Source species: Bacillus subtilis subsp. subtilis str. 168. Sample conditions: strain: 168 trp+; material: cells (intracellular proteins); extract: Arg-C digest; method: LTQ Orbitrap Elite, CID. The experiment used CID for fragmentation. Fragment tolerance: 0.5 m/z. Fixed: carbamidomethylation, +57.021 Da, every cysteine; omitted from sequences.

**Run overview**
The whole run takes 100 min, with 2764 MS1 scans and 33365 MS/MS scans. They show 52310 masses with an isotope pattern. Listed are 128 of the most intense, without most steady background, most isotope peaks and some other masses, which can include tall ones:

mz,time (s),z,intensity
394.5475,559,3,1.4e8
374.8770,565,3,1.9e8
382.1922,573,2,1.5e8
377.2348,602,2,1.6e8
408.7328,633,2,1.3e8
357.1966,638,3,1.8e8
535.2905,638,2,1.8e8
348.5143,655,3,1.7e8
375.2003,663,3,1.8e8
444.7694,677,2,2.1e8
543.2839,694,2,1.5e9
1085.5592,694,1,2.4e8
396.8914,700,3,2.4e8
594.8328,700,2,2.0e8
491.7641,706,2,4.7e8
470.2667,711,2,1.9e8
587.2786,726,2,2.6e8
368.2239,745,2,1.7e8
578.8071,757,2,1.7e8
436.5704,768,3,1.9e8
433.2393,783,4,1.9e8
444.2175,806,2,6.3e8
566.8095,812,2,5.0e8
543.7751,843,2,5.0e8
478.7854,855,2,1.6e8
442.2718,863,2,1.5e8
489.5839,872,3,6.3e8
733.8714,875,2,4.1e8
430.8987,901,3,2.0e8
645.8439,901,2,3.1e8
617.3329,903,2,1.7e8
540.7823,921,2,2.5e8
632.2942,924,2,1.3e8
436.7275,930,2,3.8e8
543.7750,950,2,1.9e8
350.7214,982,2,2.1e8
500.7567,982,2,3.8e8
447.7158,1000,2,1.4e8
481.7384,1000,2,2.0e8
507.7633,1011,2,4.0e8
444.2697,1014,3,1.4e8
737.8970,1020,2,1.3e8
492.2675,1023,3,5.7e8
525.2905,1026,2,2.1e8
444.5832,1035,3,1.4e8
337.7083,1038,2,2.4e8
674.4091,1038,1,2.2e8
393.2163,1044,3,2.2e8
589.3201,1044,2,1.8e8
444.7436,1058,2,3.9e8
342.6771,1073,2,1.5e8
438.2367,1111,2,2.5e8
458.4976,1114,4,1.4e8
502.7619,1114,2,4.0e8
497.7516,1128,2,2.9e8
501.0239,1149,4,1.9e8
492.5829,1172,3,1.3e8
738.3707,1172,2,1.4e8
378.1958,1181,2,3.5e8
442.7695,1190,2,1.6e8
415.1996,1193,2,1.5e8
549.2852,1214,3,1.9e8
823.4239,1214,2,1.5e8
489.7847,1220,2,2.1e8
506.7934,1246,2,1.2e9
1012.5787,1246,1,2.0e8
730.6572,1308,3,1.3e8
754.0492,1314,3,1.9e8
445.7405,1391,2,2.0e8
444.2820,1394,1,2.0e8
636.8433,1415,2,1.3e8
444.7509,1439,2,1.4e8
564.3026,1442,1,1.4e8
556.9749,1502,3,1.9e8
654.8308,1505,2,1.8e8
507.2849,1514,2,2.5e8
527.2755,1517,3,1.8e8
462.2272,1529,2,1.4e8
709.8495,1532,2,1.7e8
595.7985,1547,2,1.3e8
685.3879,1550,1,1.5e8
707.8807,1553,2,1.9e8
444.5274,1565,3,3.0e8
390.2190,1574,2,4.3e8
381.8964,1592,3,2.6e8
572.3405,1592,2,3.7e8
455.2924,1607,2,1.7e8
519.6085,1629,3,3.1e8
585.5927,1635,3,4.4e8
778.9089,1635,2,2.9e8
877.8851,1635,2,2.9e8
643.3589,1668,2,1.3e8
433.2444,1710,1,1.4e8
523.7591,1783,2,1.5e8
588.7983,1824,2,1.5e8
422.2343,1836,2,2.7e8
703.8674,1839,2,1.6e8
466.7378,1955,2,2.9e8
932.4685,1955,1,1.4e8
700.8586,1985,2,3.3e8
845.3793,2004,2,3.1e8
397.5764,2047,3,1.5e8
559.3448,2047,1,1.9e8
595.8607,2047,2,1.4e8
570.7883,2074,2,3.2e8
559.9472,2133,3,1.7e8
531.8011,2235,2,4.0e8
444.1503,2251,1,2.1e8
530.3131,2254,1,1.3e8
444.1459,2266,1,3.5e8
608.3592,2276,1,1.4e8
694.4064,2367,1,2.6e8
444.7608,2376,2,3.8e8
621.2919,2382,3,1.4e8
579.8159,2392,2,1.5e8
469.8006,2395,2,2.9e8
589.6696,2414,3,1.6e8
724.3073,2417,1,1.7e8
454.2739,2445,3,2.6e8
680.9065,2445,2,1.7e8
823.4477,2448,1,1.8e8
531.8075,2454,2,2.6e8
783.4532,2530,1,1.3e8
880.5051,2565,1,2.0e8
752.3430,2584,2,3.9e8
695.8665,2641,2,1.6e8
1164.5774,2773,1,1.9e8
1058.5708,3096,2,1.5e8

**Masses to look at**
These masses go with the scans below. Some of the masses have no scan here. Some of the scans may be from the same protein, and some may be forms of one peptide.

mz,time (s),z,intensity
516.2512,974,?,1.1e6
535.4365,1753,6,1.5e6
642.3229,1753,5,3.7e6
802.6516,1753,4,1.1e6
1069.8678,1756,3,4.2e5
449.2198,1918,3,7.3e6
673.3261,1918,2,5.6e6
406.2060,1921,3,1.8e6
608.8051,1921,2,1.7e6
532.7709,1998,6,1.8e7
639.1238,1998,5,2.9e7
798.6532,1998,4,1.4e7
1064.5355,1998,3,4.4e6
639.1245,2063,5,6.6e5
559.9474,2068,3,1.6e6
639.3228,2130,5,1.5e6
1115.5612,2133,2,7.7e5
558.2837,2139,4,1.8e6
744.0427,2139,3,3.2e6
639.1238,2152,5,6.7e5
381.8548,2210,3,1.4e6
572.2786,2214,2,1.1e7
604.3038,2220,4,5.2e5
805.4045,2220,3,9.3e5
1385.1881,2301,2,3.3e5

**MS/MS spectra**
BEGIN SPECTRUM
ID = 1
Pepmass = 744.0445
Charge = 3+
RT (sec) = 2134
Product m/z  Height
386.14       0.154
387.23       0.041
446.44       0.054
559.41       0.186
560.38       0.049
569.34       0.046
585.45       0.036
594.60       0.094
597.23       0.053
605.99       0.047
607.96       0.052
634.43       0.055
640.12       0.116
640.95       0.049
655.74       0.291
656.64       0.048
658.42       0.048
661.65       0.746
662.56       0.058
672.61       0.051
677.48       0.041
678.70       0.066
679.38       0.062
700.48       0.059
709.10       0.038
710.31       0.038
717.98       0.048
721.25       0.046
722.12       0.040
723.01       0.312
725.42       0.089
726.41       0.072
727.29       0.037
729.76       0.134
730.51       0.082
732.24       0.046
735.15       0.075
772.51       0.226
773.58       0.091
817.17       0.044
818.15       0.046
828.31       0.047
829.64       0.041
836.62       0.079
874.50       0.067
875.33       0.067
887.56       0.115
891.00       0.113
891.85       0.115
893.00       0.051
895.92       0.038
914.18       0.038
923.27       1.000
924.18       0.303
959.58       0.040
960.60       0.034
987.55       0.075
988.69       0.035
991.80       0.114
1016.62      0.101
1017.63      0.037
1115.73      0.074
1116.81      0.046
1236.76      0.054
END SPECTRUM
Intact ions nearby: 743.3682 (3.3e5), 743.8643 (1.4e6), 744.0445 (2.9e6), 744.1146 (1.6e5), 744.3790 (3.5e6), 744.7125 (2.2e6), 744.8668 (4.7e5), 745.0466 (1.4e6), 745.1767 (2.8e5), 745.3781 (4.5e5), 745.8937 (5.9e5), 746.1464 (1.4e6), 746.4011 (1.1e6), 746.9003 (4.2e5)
Best candidate: TFHPDM[+15.9949]EIKVEDNVLTVAR, probability 99%
From: Large ribosomal subunit protein uL6 (rplF, P46898)
Fragment matches:
y4: 446.44
y5: 559.41
y6: 658.42
y7: 772.51
y8: 887.56
y9: 1016.62
y10: 1115.73
y14^2+: 817.17
y16^2+: 923.27
y17^2+: 991.80
y17^3+: 661.65
b3: 386.14
b8: 987.55
b10^2+: 607.96
b12^2+: 729.76
b14^2+: 836.62
b3 iso1: 387.23
y5 iso1: 560.38
y7 iso1: 773.58
b8 iso1: 988.69
y9 iso1: 1017.63
y10 iso1: 1116.81

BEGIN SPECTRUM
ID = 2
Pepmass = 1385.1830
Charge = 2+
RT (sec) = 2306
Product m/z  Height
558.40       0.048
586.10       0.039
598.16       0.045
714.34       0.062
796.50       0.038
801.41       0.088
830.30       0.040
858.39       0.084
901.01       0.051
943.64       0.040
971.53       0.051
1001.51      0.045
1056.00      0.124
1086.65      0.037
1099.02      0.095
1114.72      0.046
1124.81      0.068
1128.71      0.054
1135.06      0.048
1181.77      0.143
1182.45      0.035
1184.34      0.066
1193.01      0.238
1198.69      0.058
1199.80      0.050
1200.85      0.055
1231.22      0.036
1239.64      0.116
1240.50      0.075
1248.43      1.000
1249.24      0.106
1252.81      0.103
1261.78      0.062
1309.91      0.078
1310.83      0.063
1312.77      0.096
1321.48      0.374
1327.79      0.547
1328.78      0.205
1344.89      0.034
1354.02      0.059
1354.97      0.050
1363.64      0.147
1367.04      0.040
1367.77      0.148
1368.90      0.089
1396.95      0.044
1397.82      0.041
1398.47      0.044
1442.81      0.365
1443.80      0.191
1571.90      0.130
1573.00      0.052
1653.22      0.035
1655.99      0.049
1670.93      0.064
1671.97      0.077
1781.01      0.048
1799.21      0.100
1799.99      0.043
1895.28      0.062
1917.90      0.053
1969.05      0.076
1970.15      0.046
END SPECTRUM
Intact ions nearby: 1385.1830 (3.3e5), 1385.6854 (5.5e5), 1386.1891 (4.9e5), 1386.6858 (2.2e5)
Best candidate: TFHPDMEIKVEDNVLTVARPSDQK, probability 99%
From: Large ribosomal subunit protein uL6 (rplF, P46898)
Fragment matches:
y7: 801.41
y9: 1001.51
y10: 1114.72
y12: 1327.79
y13: 1442.81
y14: 1571.90
y15: 1670.93
y16: 1799.21
y19^2+: 1086.65
y21^2+: 1193.01
b7: 858.39
b8: 971.53
b10: 1198.69
b14: 1655.99
b17: 1969.05
b22^2+: 1248.43
y16-H2O: 1781.01
a8: 943.64
b10-NH3 or b21-H2O^2+: 1181.77
b10 iso1: 1199.80
y12 iso1: 1328.78
y13 iso1: 1443.80
y14 iso1: 1573.00
y15 iso1: 1671.97
b17 iso1: 1970.15

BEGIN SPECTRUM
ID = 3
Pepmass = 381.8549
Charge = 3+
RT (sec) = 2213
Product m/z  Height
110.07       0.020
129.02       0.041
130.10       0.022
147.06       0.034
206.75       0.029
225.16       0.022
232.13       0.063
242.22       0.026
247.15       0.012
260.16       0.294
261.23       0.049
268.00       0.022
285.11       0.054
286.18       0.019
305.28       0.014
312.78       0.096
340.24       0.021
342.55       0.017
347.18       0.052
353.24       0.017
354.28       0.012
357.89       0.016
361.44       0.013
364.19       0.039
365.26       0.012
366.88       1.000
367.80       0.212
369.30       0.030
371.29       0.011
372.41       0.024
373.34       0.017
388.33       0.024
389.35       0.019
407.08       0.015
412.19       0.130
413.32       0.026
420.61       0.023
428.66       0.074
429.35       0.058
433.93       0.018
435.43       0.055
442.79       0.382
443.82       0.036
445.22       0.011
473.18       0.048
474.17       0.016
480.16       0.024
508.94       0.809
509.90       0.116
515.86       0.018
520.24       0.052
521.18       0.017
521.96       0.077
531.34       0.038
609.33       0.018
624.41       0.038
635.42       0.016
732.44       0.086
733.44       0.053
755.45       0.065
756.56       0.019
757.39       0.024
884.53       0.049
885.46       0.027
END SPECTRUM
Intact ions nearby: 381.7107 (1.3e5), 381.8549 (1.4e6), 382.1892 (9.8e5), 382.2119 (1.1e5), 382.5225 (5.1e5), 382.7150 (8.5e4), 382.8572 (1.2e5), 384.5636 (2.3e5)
Best candidate: [+26.0157]-TFHPDMEIK, probability 85%
From: Large ribosomal subunit protein uL6 (rplF, P46898)
Fragment matches:
y1: 147.06
y2: 260.16
y4: 520.24
y6: 732.44
y6^2+: 366.88
y7^2+: 435.43
y8^2+: 508.94
b3: 412.19
b5: 624.41
b5^2+: 312.78
b6: 755.45
b7: 884.53
b7^2+: 442.79
y2-H2O: 242.22
immonium H: 110.07
b3 iso1: 413.32
y4 iso1: 521.18
y6 iso1: 733.44
b6 iso1: 756.56
b7 iso1: 885.46

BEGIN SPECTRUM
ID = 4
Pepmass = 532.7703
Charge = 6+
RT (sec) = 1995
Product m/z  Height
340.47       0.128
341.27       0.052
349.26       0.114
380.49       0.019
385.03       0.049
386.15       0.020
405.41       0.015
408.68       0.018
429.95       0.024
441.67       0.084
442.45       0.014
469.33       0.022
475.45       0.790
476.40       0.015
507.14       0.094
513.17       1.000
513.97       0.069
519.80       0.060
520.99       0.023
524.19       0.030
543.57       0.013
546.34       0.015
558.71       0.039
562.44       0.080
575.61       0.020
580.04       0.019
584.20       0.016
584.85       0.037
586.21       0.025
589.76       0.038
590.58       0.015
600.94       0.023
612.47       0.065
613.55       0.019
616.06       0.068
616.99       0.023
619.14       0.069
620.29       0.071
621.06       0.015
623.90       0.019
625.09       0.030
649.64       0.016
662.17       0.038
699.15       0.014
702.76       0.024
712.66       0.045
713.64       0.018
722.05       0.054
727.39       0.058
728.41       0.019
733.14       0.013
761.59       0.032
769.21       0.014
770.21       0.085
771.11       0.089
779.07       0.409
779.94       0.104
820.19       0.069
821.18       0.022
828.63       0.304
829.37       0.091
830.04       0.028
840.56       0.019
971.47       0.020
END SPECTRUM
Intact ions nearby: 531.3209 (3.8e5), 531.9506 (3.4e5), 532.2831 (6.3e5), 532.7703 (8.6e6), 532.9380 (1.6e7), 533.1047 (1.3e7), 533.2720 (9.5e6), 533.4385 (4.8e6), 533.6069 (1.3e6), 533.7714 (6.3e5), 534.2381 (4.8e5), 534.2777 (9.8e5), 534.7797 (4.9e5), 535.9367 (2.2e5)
Best candidate: TFHPDMEIKVEDNVLTVARPSDQKEHR, probability 99%
From: Large ribosomal subunit protein uL6 (rplF, P46898)
Fragment matches:
y5^2+: 349.26
y13^3+: 513.17
b14^2+: 828.63
y13-H2O^3+: 507.14
b13-H2O^2+ or b13-NH3^2+: 770.21
b13^2+ or y20^3+: 779.07

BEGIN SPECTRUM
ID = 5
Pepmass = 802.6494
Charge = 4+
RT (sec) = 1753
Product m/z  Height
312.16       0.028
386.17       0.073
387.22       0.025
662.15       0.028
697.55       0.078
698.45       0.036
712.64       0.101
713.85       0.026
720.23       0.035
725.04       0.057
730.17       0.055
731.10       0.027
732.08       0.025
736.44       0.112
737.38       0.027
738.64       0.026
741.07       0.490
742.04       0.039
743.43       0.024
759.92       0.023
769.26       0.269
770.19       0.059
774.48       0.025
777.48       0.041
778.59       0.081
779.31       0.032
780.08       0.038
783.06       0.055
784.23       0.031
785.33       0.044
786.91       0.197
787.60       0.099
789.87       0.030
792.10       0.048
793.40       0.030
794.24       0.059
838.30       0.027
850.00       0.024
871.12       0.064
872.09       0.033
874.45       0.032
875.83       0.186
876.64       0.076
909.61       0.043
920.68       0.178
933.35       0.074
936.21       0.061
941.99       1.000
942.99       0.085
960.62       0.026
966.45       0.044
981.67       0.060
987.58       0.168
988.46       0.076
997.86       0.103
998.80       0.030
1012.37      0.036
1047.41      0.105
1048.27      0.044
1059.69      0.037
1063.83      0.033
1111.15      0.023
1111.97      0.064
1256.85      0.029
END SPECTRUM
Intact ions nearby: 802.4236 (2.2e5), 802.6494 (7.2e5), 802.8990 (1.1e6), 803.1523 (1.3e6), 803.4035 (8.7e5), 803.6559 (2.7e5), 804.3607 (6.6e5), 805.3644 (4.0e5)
Best candidate: TFHPDM[+15.9949]EIKVEDNVLTVARPSDQKEHR, probability 98%
From: Large ribosomal subunit protein uL6 (rplF, P46898)
Fragment matches:
y2: 312.16
y5: 697.55
y12^2+: 712.64
y13^2+: 769.26
y15^2+: 875.83
y17^2+: 997.86
y18^2+: 1047.41
y19^3+: 741.07
b3: 386.17
b7: 874.45
b8: 987.58
b13^2+: 786.91
b3 iso1: 387.22
y5 iso1: 698.45
b8 iso1: 988.46

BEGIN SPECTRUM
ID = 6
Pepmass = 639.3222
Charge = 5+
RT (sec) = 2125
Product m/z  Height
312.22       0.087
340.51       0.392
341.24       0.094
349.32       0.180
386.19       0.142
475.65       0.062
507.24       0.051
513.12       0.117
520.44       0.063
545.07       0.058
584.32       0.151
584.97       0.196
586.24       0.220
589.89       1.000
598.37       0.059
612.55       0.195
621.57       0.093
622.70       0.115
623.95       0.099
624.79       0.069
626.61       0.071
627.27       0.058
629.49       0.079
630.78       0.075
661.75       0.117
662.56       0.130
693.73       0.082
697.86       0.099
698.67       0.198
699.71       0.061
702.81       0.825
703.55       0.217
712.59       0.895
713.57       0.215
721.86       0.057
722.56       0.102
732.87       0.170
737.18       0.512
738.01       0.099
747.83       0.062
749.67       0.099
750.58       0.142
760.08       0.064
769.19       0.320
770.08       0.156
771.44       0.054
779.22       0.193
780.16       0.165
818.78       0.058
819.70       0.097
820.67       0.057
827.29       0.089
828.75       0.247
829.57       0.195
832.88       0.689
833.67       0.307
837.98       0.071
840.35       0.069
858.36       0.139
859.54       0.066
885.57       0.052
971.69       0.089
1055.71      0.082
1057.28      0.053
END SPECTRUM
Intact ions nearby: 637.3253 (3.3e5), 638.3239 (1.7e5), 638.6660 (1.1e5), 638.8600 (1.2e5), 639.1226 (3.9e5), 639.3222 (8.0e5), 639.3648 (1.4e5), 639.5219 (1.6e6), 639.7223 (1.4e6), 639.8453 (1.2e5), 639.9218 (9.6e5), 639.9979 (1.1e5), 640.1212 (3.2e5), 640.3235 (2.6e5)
Best candidate: TFHPDMEIKVEDN[+0.9840]VLTVARPSDQKEHR, probability 45%; else TFHPDMEIKVEDNVLTVARPSDQKEHR isolated at M+1, probability 35%; else TFHPDMEIKVEDNVLTVARPSDQ[+0.9840]KEHR, probability 10%
From: Large ribosomal subunit protein uL6 (rplF, P46898)
Fragment matches (top candidate):
y2: 312.22
y5^2+: 349.32
y10^2+: 612.55
y12^2+: 712.59
y13^2+: 769.19
y13^3+: 513.12
y14^2+: 818.78
b3: 386.19
b5: 598.37
b7: 858.36
b12^2+: 721.86
b14^2+: 828.75
b15^2+: 885.57
b22^3+: 832.88
b7-H2O: 840.35
b13^2+ or y20^3+: 779.22
b7 iso1: 859.54

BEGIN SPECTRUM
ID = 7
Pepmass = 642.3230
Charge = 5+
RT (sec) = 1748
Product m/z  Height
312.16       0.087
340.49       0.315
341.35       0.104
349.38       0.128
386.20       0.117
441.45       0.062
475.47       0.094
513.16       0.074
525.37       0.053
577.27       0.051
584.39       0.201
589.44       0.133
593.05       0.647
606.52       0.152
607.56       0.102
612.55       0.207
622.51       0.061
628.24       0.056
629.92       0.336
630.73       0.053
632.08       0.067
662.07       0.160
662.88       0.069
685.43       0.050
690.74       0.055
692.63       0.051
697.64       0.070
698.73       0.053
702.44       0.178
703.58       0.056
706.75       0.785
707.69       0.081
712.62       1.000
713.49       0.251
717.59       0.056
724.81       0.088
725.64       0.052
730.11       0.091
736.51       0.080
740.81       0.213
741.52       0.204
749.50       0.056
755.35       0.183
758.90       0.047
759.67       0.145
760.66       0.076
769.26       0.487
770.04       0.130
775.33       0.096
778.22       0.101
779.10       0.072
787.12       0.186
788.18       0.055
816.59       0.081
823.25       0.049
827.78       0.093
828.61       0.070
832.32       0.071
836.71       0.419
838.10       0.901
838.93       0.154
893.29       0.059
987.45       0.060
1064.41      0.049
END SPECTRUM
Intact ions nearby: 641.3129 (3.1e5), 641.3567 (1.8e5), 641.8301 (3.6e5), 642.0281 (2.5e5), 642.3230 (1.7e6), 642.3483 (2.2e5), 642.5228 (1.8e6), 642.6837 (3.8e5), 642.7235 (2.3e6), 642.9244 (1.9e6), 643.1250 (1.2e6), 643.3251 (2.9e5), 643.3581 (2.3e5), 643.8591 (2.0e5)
The same neutral mass as scan 5, at another charge and at about the same time. Recurring here: scan 5's b3, b8, b13^2+, y2, y12^2+ and y13^2+.
Best candidate: TFHPDM[+15.9949]EIKVEDNVLTVARPSDQKEHR, probability 99%
From: Large ribosomal subunit protein uL6 (rplF, P46898)
Fragment matches:
y2: 312.16
y5^2+: 349.38
y10^2+: 612.55
y11^2+: 662.07
y12^2+: 712.62
y13^2+: 769.26
b3: 386.20
b8: 987.45
b12^2+: 730.11
b13^2+: 787.12
b14^2+: 836.71
b22^3+: 838.10

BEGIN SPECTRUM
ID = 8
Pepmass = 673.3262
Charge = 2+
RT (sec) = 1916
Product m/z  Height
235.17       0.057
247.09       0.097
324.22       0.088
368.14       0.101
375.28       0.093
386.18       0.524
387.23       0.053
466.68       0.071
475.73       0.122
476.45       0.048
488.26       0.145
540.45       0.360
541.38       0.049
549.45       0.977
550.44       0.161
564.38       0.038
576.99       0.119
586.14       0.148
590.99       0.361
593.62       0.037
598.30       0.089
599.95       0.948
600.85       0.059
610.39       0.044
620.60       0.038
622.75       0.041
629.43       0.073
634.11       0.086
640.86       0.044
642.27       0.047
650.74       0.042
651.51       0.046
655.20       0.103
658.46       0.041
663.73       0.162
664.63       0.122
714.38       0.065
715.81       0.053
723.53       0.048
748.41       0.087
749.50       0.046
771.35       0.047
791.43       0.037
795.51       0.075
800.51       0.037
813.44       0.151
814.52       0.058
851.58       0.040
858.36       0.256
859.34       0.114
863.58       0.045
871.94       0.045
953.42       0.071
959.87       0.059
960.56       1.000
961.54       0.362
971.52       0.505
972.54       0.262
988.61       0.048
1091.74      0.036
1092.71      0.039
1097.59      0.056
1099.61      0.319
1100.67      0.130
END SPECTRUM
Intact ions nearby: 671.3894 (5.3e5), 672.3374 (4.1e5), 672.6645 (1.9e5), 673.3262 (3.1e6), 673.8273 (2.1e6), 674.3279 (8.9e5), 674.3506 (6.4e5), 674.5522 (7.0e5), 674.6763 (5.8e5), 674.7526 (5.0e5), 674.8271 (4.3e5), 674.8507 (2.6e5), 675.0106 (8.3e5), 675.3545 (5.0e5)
Against scan 2, this peptide measures about 1423.71 Da lighter. The peaks in common include that scan's b7 and b8. Moved by the same mass: that scan's y15 to 247.09 (y2 here), y16 to 375.28 (y3 here).
Best candidate: TFHPDMEIKVE, probability 99%
From: Large ribosomal subunit protein uL6 (rplF, P46898)
Fragment matches:
y2: 247.09
y3: 375.28
y4: 488.26
y6: 748.41
y7: 863.58
y8: 960.56
y9: 1097.59
y9^2+: 549.45
b3: 386.18
b5: 598.30
b7: 858.36
b8: 971.52
b9: 1099.61
b10^2+: 599.95
y9-H2O^2+: 540.45
b3-H2O: 368.14
b8-H2O: 953.42
b3 iso1: 387.23
y6 iso1: 749.50
b7 iso1: 859.34
y8 iso1: 961.54
b8 iso1: 972.54
b9 iso1: 1100.67

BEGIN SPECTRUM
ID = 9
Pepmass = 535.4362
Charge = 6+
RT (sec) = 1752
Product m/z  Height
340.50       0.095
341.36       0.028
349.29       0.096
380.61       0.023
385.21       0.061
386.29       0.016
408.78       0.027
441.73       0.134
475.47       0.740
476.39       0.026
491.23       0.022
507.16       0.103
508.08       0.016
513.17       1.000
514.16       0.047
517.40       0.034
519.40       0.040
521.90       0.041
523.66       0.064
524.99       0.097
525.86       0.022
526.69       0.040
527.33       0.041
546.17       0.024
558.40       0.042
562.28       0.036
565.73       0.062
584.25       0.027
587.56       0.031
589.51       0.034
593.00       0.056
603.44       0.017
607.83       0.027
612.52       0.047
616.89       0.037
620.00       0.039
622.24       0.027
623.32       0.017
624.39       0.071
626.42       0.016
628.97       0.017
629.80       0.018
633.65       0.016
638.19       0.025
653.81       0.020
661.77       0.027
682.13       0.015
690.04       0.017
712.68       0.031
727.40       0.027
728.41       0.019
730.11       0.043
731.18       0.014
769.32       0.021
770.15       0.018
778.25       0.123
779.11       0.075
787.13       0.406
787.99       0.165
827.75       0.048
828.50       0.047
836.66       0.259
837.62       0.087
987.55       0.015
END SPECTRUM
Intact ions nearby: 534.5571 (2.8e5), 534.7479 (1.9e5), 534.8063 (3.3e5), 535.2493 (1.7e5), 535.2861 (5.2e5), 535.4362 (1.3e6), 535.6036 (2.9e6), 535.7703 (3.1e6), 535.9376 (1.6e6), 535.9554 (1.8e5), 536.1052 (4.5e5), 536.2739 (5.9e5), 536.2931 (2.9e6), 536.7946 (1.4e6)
Same neutral mass as scan 7, at another charge and at about the same time. The peaks in common include scan 7's b13^2+, b14^2+ and y5^2+.
Best candidate: TFHPDM[+15.9949]EIKVEDNVLTVARPSDQKEHR, probability 98%
From: Large ribosomal subunit protein uL6 (rplF, P46898)
Fragment matches:
y5^2+: 349.29
y13^3+: 513.17
b13^2+: 787.13
b13^3+: 524.99
b14^2+: 836.66
y13-H2O^3+: 507.16
b13-H2O^2+ or b13-NH3^2+: 778.25

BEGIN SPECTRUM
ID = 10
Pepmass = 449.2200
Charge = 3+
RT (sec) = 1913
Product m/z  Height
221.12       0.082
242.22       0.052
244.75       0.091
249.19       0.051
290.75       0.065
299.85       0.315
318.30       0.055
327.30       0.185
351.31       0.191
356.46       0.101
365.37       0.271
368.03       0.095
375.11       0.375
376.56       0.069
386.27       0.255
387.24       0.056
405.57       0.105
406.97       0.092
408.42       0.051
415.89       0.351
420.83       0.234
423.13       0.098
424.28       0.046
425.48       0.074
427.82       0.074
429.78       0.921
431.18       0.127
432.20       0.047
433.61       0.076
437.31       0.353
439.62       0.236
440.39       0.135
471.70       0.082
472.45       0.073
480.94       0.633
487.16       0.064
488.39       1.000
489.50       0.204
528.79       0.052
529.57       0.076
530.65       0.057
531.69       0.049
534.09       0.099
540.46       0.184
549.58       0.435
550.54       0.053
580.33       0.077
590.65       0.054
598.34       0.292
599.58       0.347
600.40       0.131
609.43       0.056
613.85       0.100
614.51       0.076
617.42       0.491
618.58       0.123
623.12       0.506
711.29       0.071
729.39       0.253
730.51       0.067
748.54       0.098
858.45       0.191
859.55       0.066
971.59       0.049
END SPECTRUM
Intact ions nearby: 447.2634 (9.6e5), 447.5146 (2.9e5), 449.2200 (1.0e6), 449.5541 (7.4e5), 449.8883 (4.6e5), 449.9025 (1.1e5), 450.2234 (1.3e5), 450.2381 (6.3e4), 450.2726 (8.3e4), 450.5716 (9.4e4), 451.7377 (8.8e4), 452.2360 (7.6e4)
Same neutral mass as scan 8, in a different charge state and at about the same time. Shared peaks include scan 8's b3, b5, b7, b8, b10^2+, y4, y6 and y9^2+.
Best candidate: TFHPDMEIKVE, probability 99%
From: Large ribosomal subunit protein uL6 (rplF, P46898)
Fragment matches:
y4: 488.39
y4^2+: 244.75
y5: 617.42
y6: 748.54
y8^2+: 480.94
y9^2+: 549.58
y10^2+: 623.12
y10^3+: 415.89
b2: 249.19
b3: 386.27
b4^2+: 242.22
b5: 598.34
b5^2+: 299.85
b6: 729.39
b6^2+: 365.37
b7: 858.45
b7^2+: 429.78
b8: 971.59
b10^2+: 599.58
y9-H2O^2+: 540.46
y10-H2O^2+: 613.85
b5-H2O: 580.33
b5-H2O^2+: 290.75
b6-H2O^2+: 356.46
b7-H2O^2+: 420.83
a2: 221.12
y6^2+ or y3: 375.11
b3 iso1: 387.24
y4 iso1: 489.50
y5 iso1: 618.58
b6 iso1: 730.51
b7 iso1: 859.55

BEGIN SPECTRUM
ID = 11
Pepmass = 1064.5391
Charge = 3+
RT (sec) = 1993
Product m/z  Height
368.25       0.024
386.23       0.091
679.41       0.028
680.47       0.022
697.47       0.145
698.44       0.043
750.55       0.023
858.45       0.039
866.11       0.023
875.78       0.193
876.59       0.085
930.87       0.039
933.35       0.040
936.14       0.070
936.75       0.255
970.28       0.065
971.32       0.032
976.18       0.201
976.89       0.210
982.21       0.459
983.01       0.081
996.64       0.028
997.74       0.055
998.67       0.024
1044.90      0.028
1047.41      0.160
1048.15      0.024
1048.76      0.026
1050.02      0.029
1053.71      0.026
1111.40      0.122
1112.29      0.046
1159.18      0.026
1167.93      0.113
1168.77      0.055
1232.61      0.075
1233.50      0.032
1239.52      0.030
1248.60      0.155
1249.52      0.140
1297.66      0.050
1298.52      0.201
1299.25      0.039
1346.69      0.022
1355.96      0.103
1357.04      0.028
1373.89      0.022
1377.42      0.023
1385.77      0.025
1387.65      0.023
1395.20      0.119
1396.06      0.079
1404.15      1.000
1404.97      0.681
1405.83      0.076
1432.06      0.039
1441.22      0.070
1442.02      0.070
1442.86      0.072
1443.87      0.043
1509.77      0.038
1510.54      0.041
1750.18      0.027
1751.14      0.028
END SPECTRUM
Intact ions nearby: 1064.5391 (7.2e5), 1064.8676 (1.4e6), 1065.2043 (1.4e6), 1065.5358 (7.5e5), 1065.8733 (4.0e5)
Against scan 5, this peptide measures about 15.97 Da lighter. The peaks in common include scan 5's b3, y5, y15^2+, y17^2+ and y18^2+. Moved by the same mass: scan 5's b7 to 858.45.
Best candidate: TFHPDMEIKVEDNVLTVARPSDQKEHR, probability 90%
From: Large ribosomal subunit protein uL6 (rplF, P46898)
Fragment matches:
y5: 697.47
y8: 996.64
y15: 1750.18
y15^2+: 875.78
y16^2+: 933.35
y17^2+: 997.74
y18^2+: 1047.41
y19^2+: 1111.40
y20^2+: 1167.93
y22^2+: 1297.66
y24^2+: 1404.15
y25^3+: 982.21
b3: 386.23
b7: 858.45
b12: 1442.86
b22^2+: 1248.60
y5-H2O: 679.41
b3-H2O: 368.25
b17-H2O^2+ or y25-H2O^3+: 976.18
y24-H2O^2+ or y24-NH3^2+: 1395.20
y5 iso1: 698.44
b12 iso1: 1443.87
y15 iso1: 1751.14

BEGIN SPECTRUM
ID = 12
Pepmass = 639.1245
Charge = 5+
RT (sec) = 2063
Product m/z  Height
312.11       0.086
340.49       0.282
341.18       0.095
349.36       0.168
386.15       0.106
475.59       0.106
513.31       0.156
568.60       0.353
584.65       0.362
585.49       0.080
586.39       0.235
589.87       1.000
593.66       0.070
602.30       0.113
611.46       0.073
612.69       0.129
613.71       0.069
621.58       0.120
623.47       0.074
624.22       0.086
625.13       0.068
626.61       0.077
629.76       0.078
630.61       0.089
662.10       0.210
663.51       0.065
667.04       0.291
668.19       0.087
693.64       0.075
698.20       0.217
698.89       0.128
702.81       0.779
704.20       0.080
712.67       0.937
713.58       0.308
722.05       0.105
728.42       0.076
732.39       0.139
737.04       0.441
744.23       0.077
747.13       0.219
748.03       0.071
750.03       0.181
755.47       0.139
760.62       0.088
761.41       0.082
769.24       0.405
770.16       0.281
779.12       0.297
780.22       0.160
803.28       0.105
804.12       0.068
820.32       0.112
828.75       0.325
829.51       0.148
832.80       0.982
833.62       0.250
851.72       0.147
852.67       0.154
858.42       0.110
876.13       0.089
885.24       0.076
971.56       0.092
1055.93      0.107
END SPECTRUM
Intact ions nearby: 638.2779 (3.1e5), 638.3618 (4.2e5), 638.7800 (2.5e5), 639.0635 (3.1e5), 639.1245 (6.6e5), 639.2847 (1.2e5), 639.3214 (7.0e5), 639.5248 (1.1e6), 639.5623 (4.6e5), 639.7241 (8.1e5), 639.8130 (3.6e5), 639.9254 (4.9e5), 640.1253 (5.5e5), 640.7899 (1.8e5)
Relative to scan 5, the neutral mass is about 15.98 Da lighter. The peaks in common include scan 5's b3, y2, y12^2+ and y13^2+. Moved by the same mass: scan 5's b7 to 858.42, b8 to 971.56.
Best candidate: TFHPDMEIKVEDNVLTVARPSDQKEHR, probability 99%
From: Large ribosomal subunit protein uL6 (rplF, P46898)
Fragment matches:
y2: 312.11
y5^2+: 349.36
y11^2+: 662.10
y12^2+: 712.67
y13^2+: 769.24
b3: 386.15
b7: 858.42
b8: 971.56
b12^2+: 722.05
b14^2+: 828.75
b15^2+: 885.24
b16^3+: 624.22
b22^3+: 832.80
b13^2+ or y20^3+: 779.12

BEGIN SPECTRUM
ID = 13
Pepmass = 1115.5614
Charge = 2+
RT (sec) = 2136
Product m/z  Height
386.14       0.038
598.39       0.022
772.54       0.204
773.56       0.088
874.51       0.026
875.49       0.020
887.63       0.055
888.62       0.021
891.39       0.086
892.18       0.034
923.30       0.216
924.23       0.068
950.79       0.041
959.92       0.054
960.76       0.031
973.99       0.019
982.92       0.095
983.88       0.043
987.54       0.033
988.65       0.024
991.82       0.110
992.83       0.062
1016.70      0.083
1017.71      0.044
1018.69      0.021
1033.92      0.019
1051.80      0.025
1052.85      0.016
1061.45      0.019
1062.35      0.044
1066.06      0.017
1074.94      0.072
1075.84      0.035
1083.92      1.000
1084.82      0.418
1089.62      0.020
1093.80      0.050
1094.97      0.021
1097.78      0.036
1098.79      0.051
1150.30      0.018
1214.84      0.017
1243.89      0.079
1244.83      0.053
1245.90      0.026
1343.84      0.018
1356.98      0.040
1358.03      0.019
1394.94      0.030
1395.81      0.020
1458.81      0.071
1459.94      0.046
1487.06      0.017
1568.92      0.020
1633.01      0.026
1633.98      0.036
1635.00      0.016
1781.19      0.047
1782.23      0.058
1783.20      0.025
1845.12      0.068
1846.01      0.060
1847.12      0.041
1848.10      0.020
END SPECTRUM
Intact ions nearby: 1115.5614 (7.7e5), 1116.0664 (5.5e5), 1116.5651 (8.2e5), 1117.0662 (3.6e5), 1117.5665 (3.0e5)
The same neutral mass as scan 1, in a different charge state and at about the same time. The peaks in common include that scan's b8, y7, y8, y9, y16^2+ and y17^2+.
Best candidate: TFHPDM[+15.9949]EIKVEDNVLTVAR, probability 99%
From: Large ribosomal subunit protein uL6 (rplF, P46898)
Fragment matches:
y7: 772.54
y8: 887.63
y9: 1016.70
y11: 1243.89
y12: 1356.98
y14: 1633.01
y16: 1845.12
y16^2+: 923.30
y17^2+: 991.82
b5: 598.39
b7: 874.51
b8: 987.54
b11: 1343.84
b12: 1458.81
y17-H2O^2+: 982.92
y7 iso1: 773.56
y8 iso1: 888.62
b8 iso1: 988.65
y9 iso1: 1017.71
y11 iso1: 1244.83
y12 iso1: 1358.03
b12 iso1: 1459.94
y16 iso1: 1846.01

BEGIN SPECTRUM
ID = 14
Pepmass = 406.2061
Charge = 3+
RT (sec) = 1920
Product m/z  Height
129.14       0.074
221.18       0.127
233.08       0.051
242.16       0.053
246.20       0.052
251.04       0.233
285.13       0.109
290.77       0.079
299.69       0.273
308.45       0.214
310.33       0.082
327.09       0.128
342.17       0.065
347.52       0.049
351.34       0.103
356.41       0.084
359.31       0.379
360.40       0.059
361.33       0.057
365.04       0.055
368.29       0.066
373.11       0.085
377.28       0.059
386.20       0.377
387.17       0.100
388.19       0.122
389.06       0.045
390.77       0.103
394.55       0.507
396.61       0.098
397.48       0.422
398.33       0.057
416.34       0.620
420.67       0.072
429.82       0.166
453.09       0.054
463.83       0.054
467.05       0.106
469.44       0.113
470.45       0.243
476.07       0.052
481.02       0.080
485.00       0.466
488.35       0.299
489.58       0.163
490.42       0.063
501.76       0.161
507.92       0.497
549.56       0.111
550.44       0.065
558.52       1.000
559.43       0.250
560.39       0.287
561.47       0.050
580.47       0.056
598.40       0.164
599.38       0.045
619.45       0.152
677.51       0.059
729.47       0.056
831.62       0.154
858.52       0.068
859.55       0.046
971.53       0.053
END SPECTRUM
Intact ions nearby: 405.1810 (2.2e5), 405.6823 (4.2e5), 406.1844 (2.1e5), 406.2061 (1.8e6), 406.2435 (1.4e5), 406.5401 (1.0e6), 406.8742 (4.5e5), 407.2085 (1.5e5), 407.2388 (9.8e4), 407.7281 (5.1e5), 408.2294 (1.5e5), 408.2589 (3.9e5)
Relative to scan 8, this peptide measures about 129.04 Da lighter. The peaks in common include that scan's b3, b5, b7 and b8. Moved by the same mass, divided by the ion's charge: scan 8's y3 to 246.20 (y2 here), y4 to 359.31 (y3 here), y6 to 619.45 (y5 here), y8 to 831.62 (y7 here), y9^2+ to 485.00 (y8^2+ here).
Best candidate: TFHPDMEIKV, probability 99%
From: Large ribosomal subunit protein uL6 (rplF, P46898)
Fragment matches:
y2: 246.20
y3: 359.31
y4: 488.35
y5: 619.45
y5^2+: 310.33
y7: 831.62
y7^2+: 416.34
y8^2+: 485.00
y9^2+: 558.52
b3: 386.20
b4^2+: 242.16
b5: 598.40
b5^2+: 299.69
b6: 729.47
b7: 858.52
b7^2+: 429.82
b8: 971.53
y4-H2O: 470.45
b5-H2O^2+: 290.77
b6-H2O^2+: 356.41
a2: 221.18
y3 iso1: 360.40
b3 iso1: 387.17
b5 iso1: 599.38
b7 iso1: 859.55

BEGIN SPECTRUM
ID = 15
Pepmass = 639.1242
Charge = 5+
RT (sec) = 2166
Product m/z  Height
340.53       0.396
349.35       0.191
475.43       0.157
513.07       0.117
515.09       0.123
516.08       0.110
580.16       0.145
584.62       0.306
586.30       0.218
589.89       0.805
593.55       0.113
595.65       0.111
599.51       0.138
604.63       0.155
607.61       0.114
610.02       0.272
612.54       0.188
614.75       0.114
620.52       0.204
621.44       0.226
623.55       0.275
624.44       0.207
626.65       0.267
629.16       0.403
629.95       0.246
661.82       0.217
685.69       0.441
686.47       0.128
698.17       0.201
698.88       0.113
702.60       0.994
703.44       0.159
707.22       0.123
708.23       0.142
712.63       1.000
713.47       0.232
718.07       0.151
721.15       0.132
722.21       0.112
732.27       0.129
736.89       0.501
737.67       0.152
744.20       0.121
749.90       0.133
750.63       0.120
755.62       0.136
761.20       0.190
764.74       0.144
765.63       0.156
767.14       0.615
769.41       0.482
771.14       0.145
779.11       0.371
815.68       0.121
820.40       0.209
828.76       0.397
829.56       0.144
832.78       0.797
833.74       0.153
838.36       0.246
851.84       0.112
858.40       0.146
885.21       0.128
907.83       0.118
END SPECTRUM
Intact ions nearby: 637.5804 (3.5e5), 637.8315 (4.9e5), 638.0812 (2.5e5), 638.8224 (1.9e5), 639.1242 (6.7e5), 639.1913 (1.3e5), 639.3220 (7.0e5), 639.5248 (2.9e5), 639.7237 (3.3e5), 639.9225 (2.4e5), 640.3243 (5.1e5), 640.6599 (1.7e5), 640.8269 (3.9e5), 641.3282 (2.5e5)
Same precursor as scan 12, but 2 min later. Recurring here: scan 12's b7, b14^2+, b15^2+, b22^3+, y12^2+ and y13^2+.
Best candidate: TFHPDMEIKVEDNVLTVARPSDQKEHR, probability 90%
From: Large ribosomal subunit protein uL6 (rplF, P46898)
Fragment matches:
y12^2+: 712.63
y13^2+: 769.41
b7: 858.40
b14^2+: 828.76
b15^2+: 885.21
b22^3+: 832.78
b13^2+ or y20^3+: 779.11

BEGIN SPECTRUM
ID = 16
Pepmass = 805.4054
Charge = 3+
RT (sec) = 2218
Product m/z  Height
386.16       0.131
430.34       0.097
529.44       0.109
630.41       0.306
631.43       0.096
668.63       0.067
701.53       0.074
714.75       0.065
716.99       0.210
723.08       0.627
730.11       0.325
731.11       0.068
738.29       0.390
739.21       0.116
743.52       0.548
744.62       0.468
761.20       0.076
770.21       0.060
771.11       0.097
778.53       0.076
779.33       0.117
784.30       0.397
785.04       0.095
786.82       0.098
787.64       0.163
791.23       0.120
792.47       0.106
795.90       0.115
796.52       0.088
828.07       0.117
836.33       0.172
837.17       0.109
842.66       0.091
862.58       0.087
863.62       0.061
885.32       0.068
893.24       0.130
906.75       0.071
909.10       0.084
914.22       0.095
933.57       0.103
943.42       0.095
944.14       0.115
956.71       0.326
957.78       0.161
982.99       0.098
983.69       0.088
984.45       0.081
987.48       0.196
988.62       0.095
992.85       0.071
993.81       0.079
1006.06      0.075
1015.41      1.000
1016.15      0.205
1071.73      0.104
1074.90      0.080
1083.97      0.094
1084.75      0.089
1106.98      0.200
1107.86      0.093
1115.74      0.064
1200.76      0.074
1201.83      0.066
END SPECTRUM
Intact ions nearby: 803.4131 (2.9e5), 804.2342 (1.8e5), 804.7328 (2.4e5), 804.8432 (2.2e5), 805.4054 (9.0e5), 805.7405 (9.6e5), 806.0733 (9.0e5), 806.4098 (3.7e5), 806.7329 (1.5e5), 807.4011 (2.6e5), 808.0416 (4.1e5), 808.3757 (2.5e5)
Relative to scan 1, this peptide measures about 184.08 Da heavier. Recurring here: that scan's b3, b8, b12^2+ and b14^2+. Moved by the same mass: scan 1's y4 to 630.41 (y6 here), y5 to 743.52 (y7 here), y6 to 842.66 (y8 here), y7 to 956.71 (y9 here), y8 to 1071.73 (y10 here).
Best candidate: TFHPDM[+15.9949]EIKVEDNVLTVARPS, probability 99%
From: Large ribosomal subunit protein uL6 (rplF, P46898)
Fragment matches:
y4: 430.34
y5: 529.44
y6: 630.41
y7: 743.52
y8: 842.66
y9: 956.71
y10: 1071.73
y11: 1200.76
y13^2+: 714.75
y14^2+: 771.11
y16^2+: 909.10
y18^2+: 1015.41
y19^3+: 723.08
b3: 386.16
b8: 987.48
b9: 1115.74
b12^2+: 730.11
b13^2+: 786.82
b14^2+: 836.33
b15^2+: 893.24
b16^2+: 943.42
b19^3+: 738.29
y18-H2O^2+: 1006.06
y6 iso1: 631.43
y9 iso1: 957.78
b8 iso1: 988.62
y11 iso1: 1201.83

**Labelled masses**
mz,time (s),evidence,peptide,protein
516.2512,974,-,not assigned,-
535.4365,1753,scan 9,TFHPDM[+15.9949]EIKVEDNVLTVARPSDQKEHR,rplF
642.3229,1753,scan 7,TFHPDM[+15.9949]EIKVEDNVLTVARPSDQKEHR,rplF
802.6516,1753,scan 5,TFHPDM[+15.9949]EIKVEDNVLTVARPSDQKEHR,rplF
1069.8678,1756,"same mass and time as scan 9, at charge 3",TFHPDM[+15.9949]EIKVEDNVLTVARPSDQKEHR,rplF
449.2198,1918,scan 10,TFHPDMEIKVE,rplF
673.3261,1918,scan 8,TFHPDMEIKVE,rplF
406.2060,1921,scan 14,TFHPDMEIKV,rplF
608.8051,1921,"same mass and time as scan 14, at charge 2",TFHPDMEIKV,rplF
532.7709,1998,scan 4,TFHPDMEIKVEDNVLTVARPSDQKEHR,rplF
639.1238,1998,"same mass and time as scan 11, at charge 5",TFHPDMEIKVEDNVLTVARPSDQKEHR,rplF
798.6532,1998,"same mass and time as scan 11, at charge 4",TFHPDMEIKVEDNVLTVARPSDQKEHR,rplF
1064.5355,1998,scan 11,TFHPDMEIKVEDNVLTVARPSDQKEHR,rplF
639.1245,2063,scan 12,TFHPDMEIKVEDNVLTVARPSDQKEHR,rplF
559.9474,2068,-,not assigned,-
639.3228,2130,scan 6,TFHPDMEIKVEDN[+0.9840]VLTVARPSDQKEHR (modification uncertain),rplF
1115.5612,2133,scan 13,TFHPDM[+15.9949]EIKVEDNVLTVAR,rplF
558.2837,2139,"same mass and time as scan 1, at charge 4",TFHPDM[+15.9949]EIKVEDNVLTVAR,rplF
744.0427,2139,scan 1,TFHPDM[+15.9949]EIKVEDNVLTVAR,rplF
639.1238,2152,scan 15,TFHPDMEIKVEDNVLTVARPSDQKEHR,rplF
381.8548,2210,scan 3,[+26.0157]-TFHPDMEIK,rplF
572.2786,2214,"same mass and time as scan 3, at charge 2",[+26.0157]-TFHPDMEIK,rplF
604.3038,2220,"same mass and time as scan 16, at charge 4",TFHPDM[+15.9949]EIKVEDNVLTVARPS,rplF
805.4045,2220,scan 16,TFHPDM[+15.9949]EIKVEDNVLTVARPS,rplF
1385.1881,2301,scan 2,TFHPDMEIKVEDNVLTVARPSDQK,rplF

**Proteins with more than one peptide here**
- Scans 1, 2, 3, 4, 5, 6, 7, 8, 9, 10, 11, 12, 13, 14, 15 and 16: 7 peptides of Large ribosomal subunit protein uL6 (rplF, P46898). These scans cover residues 37-63 of its 179 residues.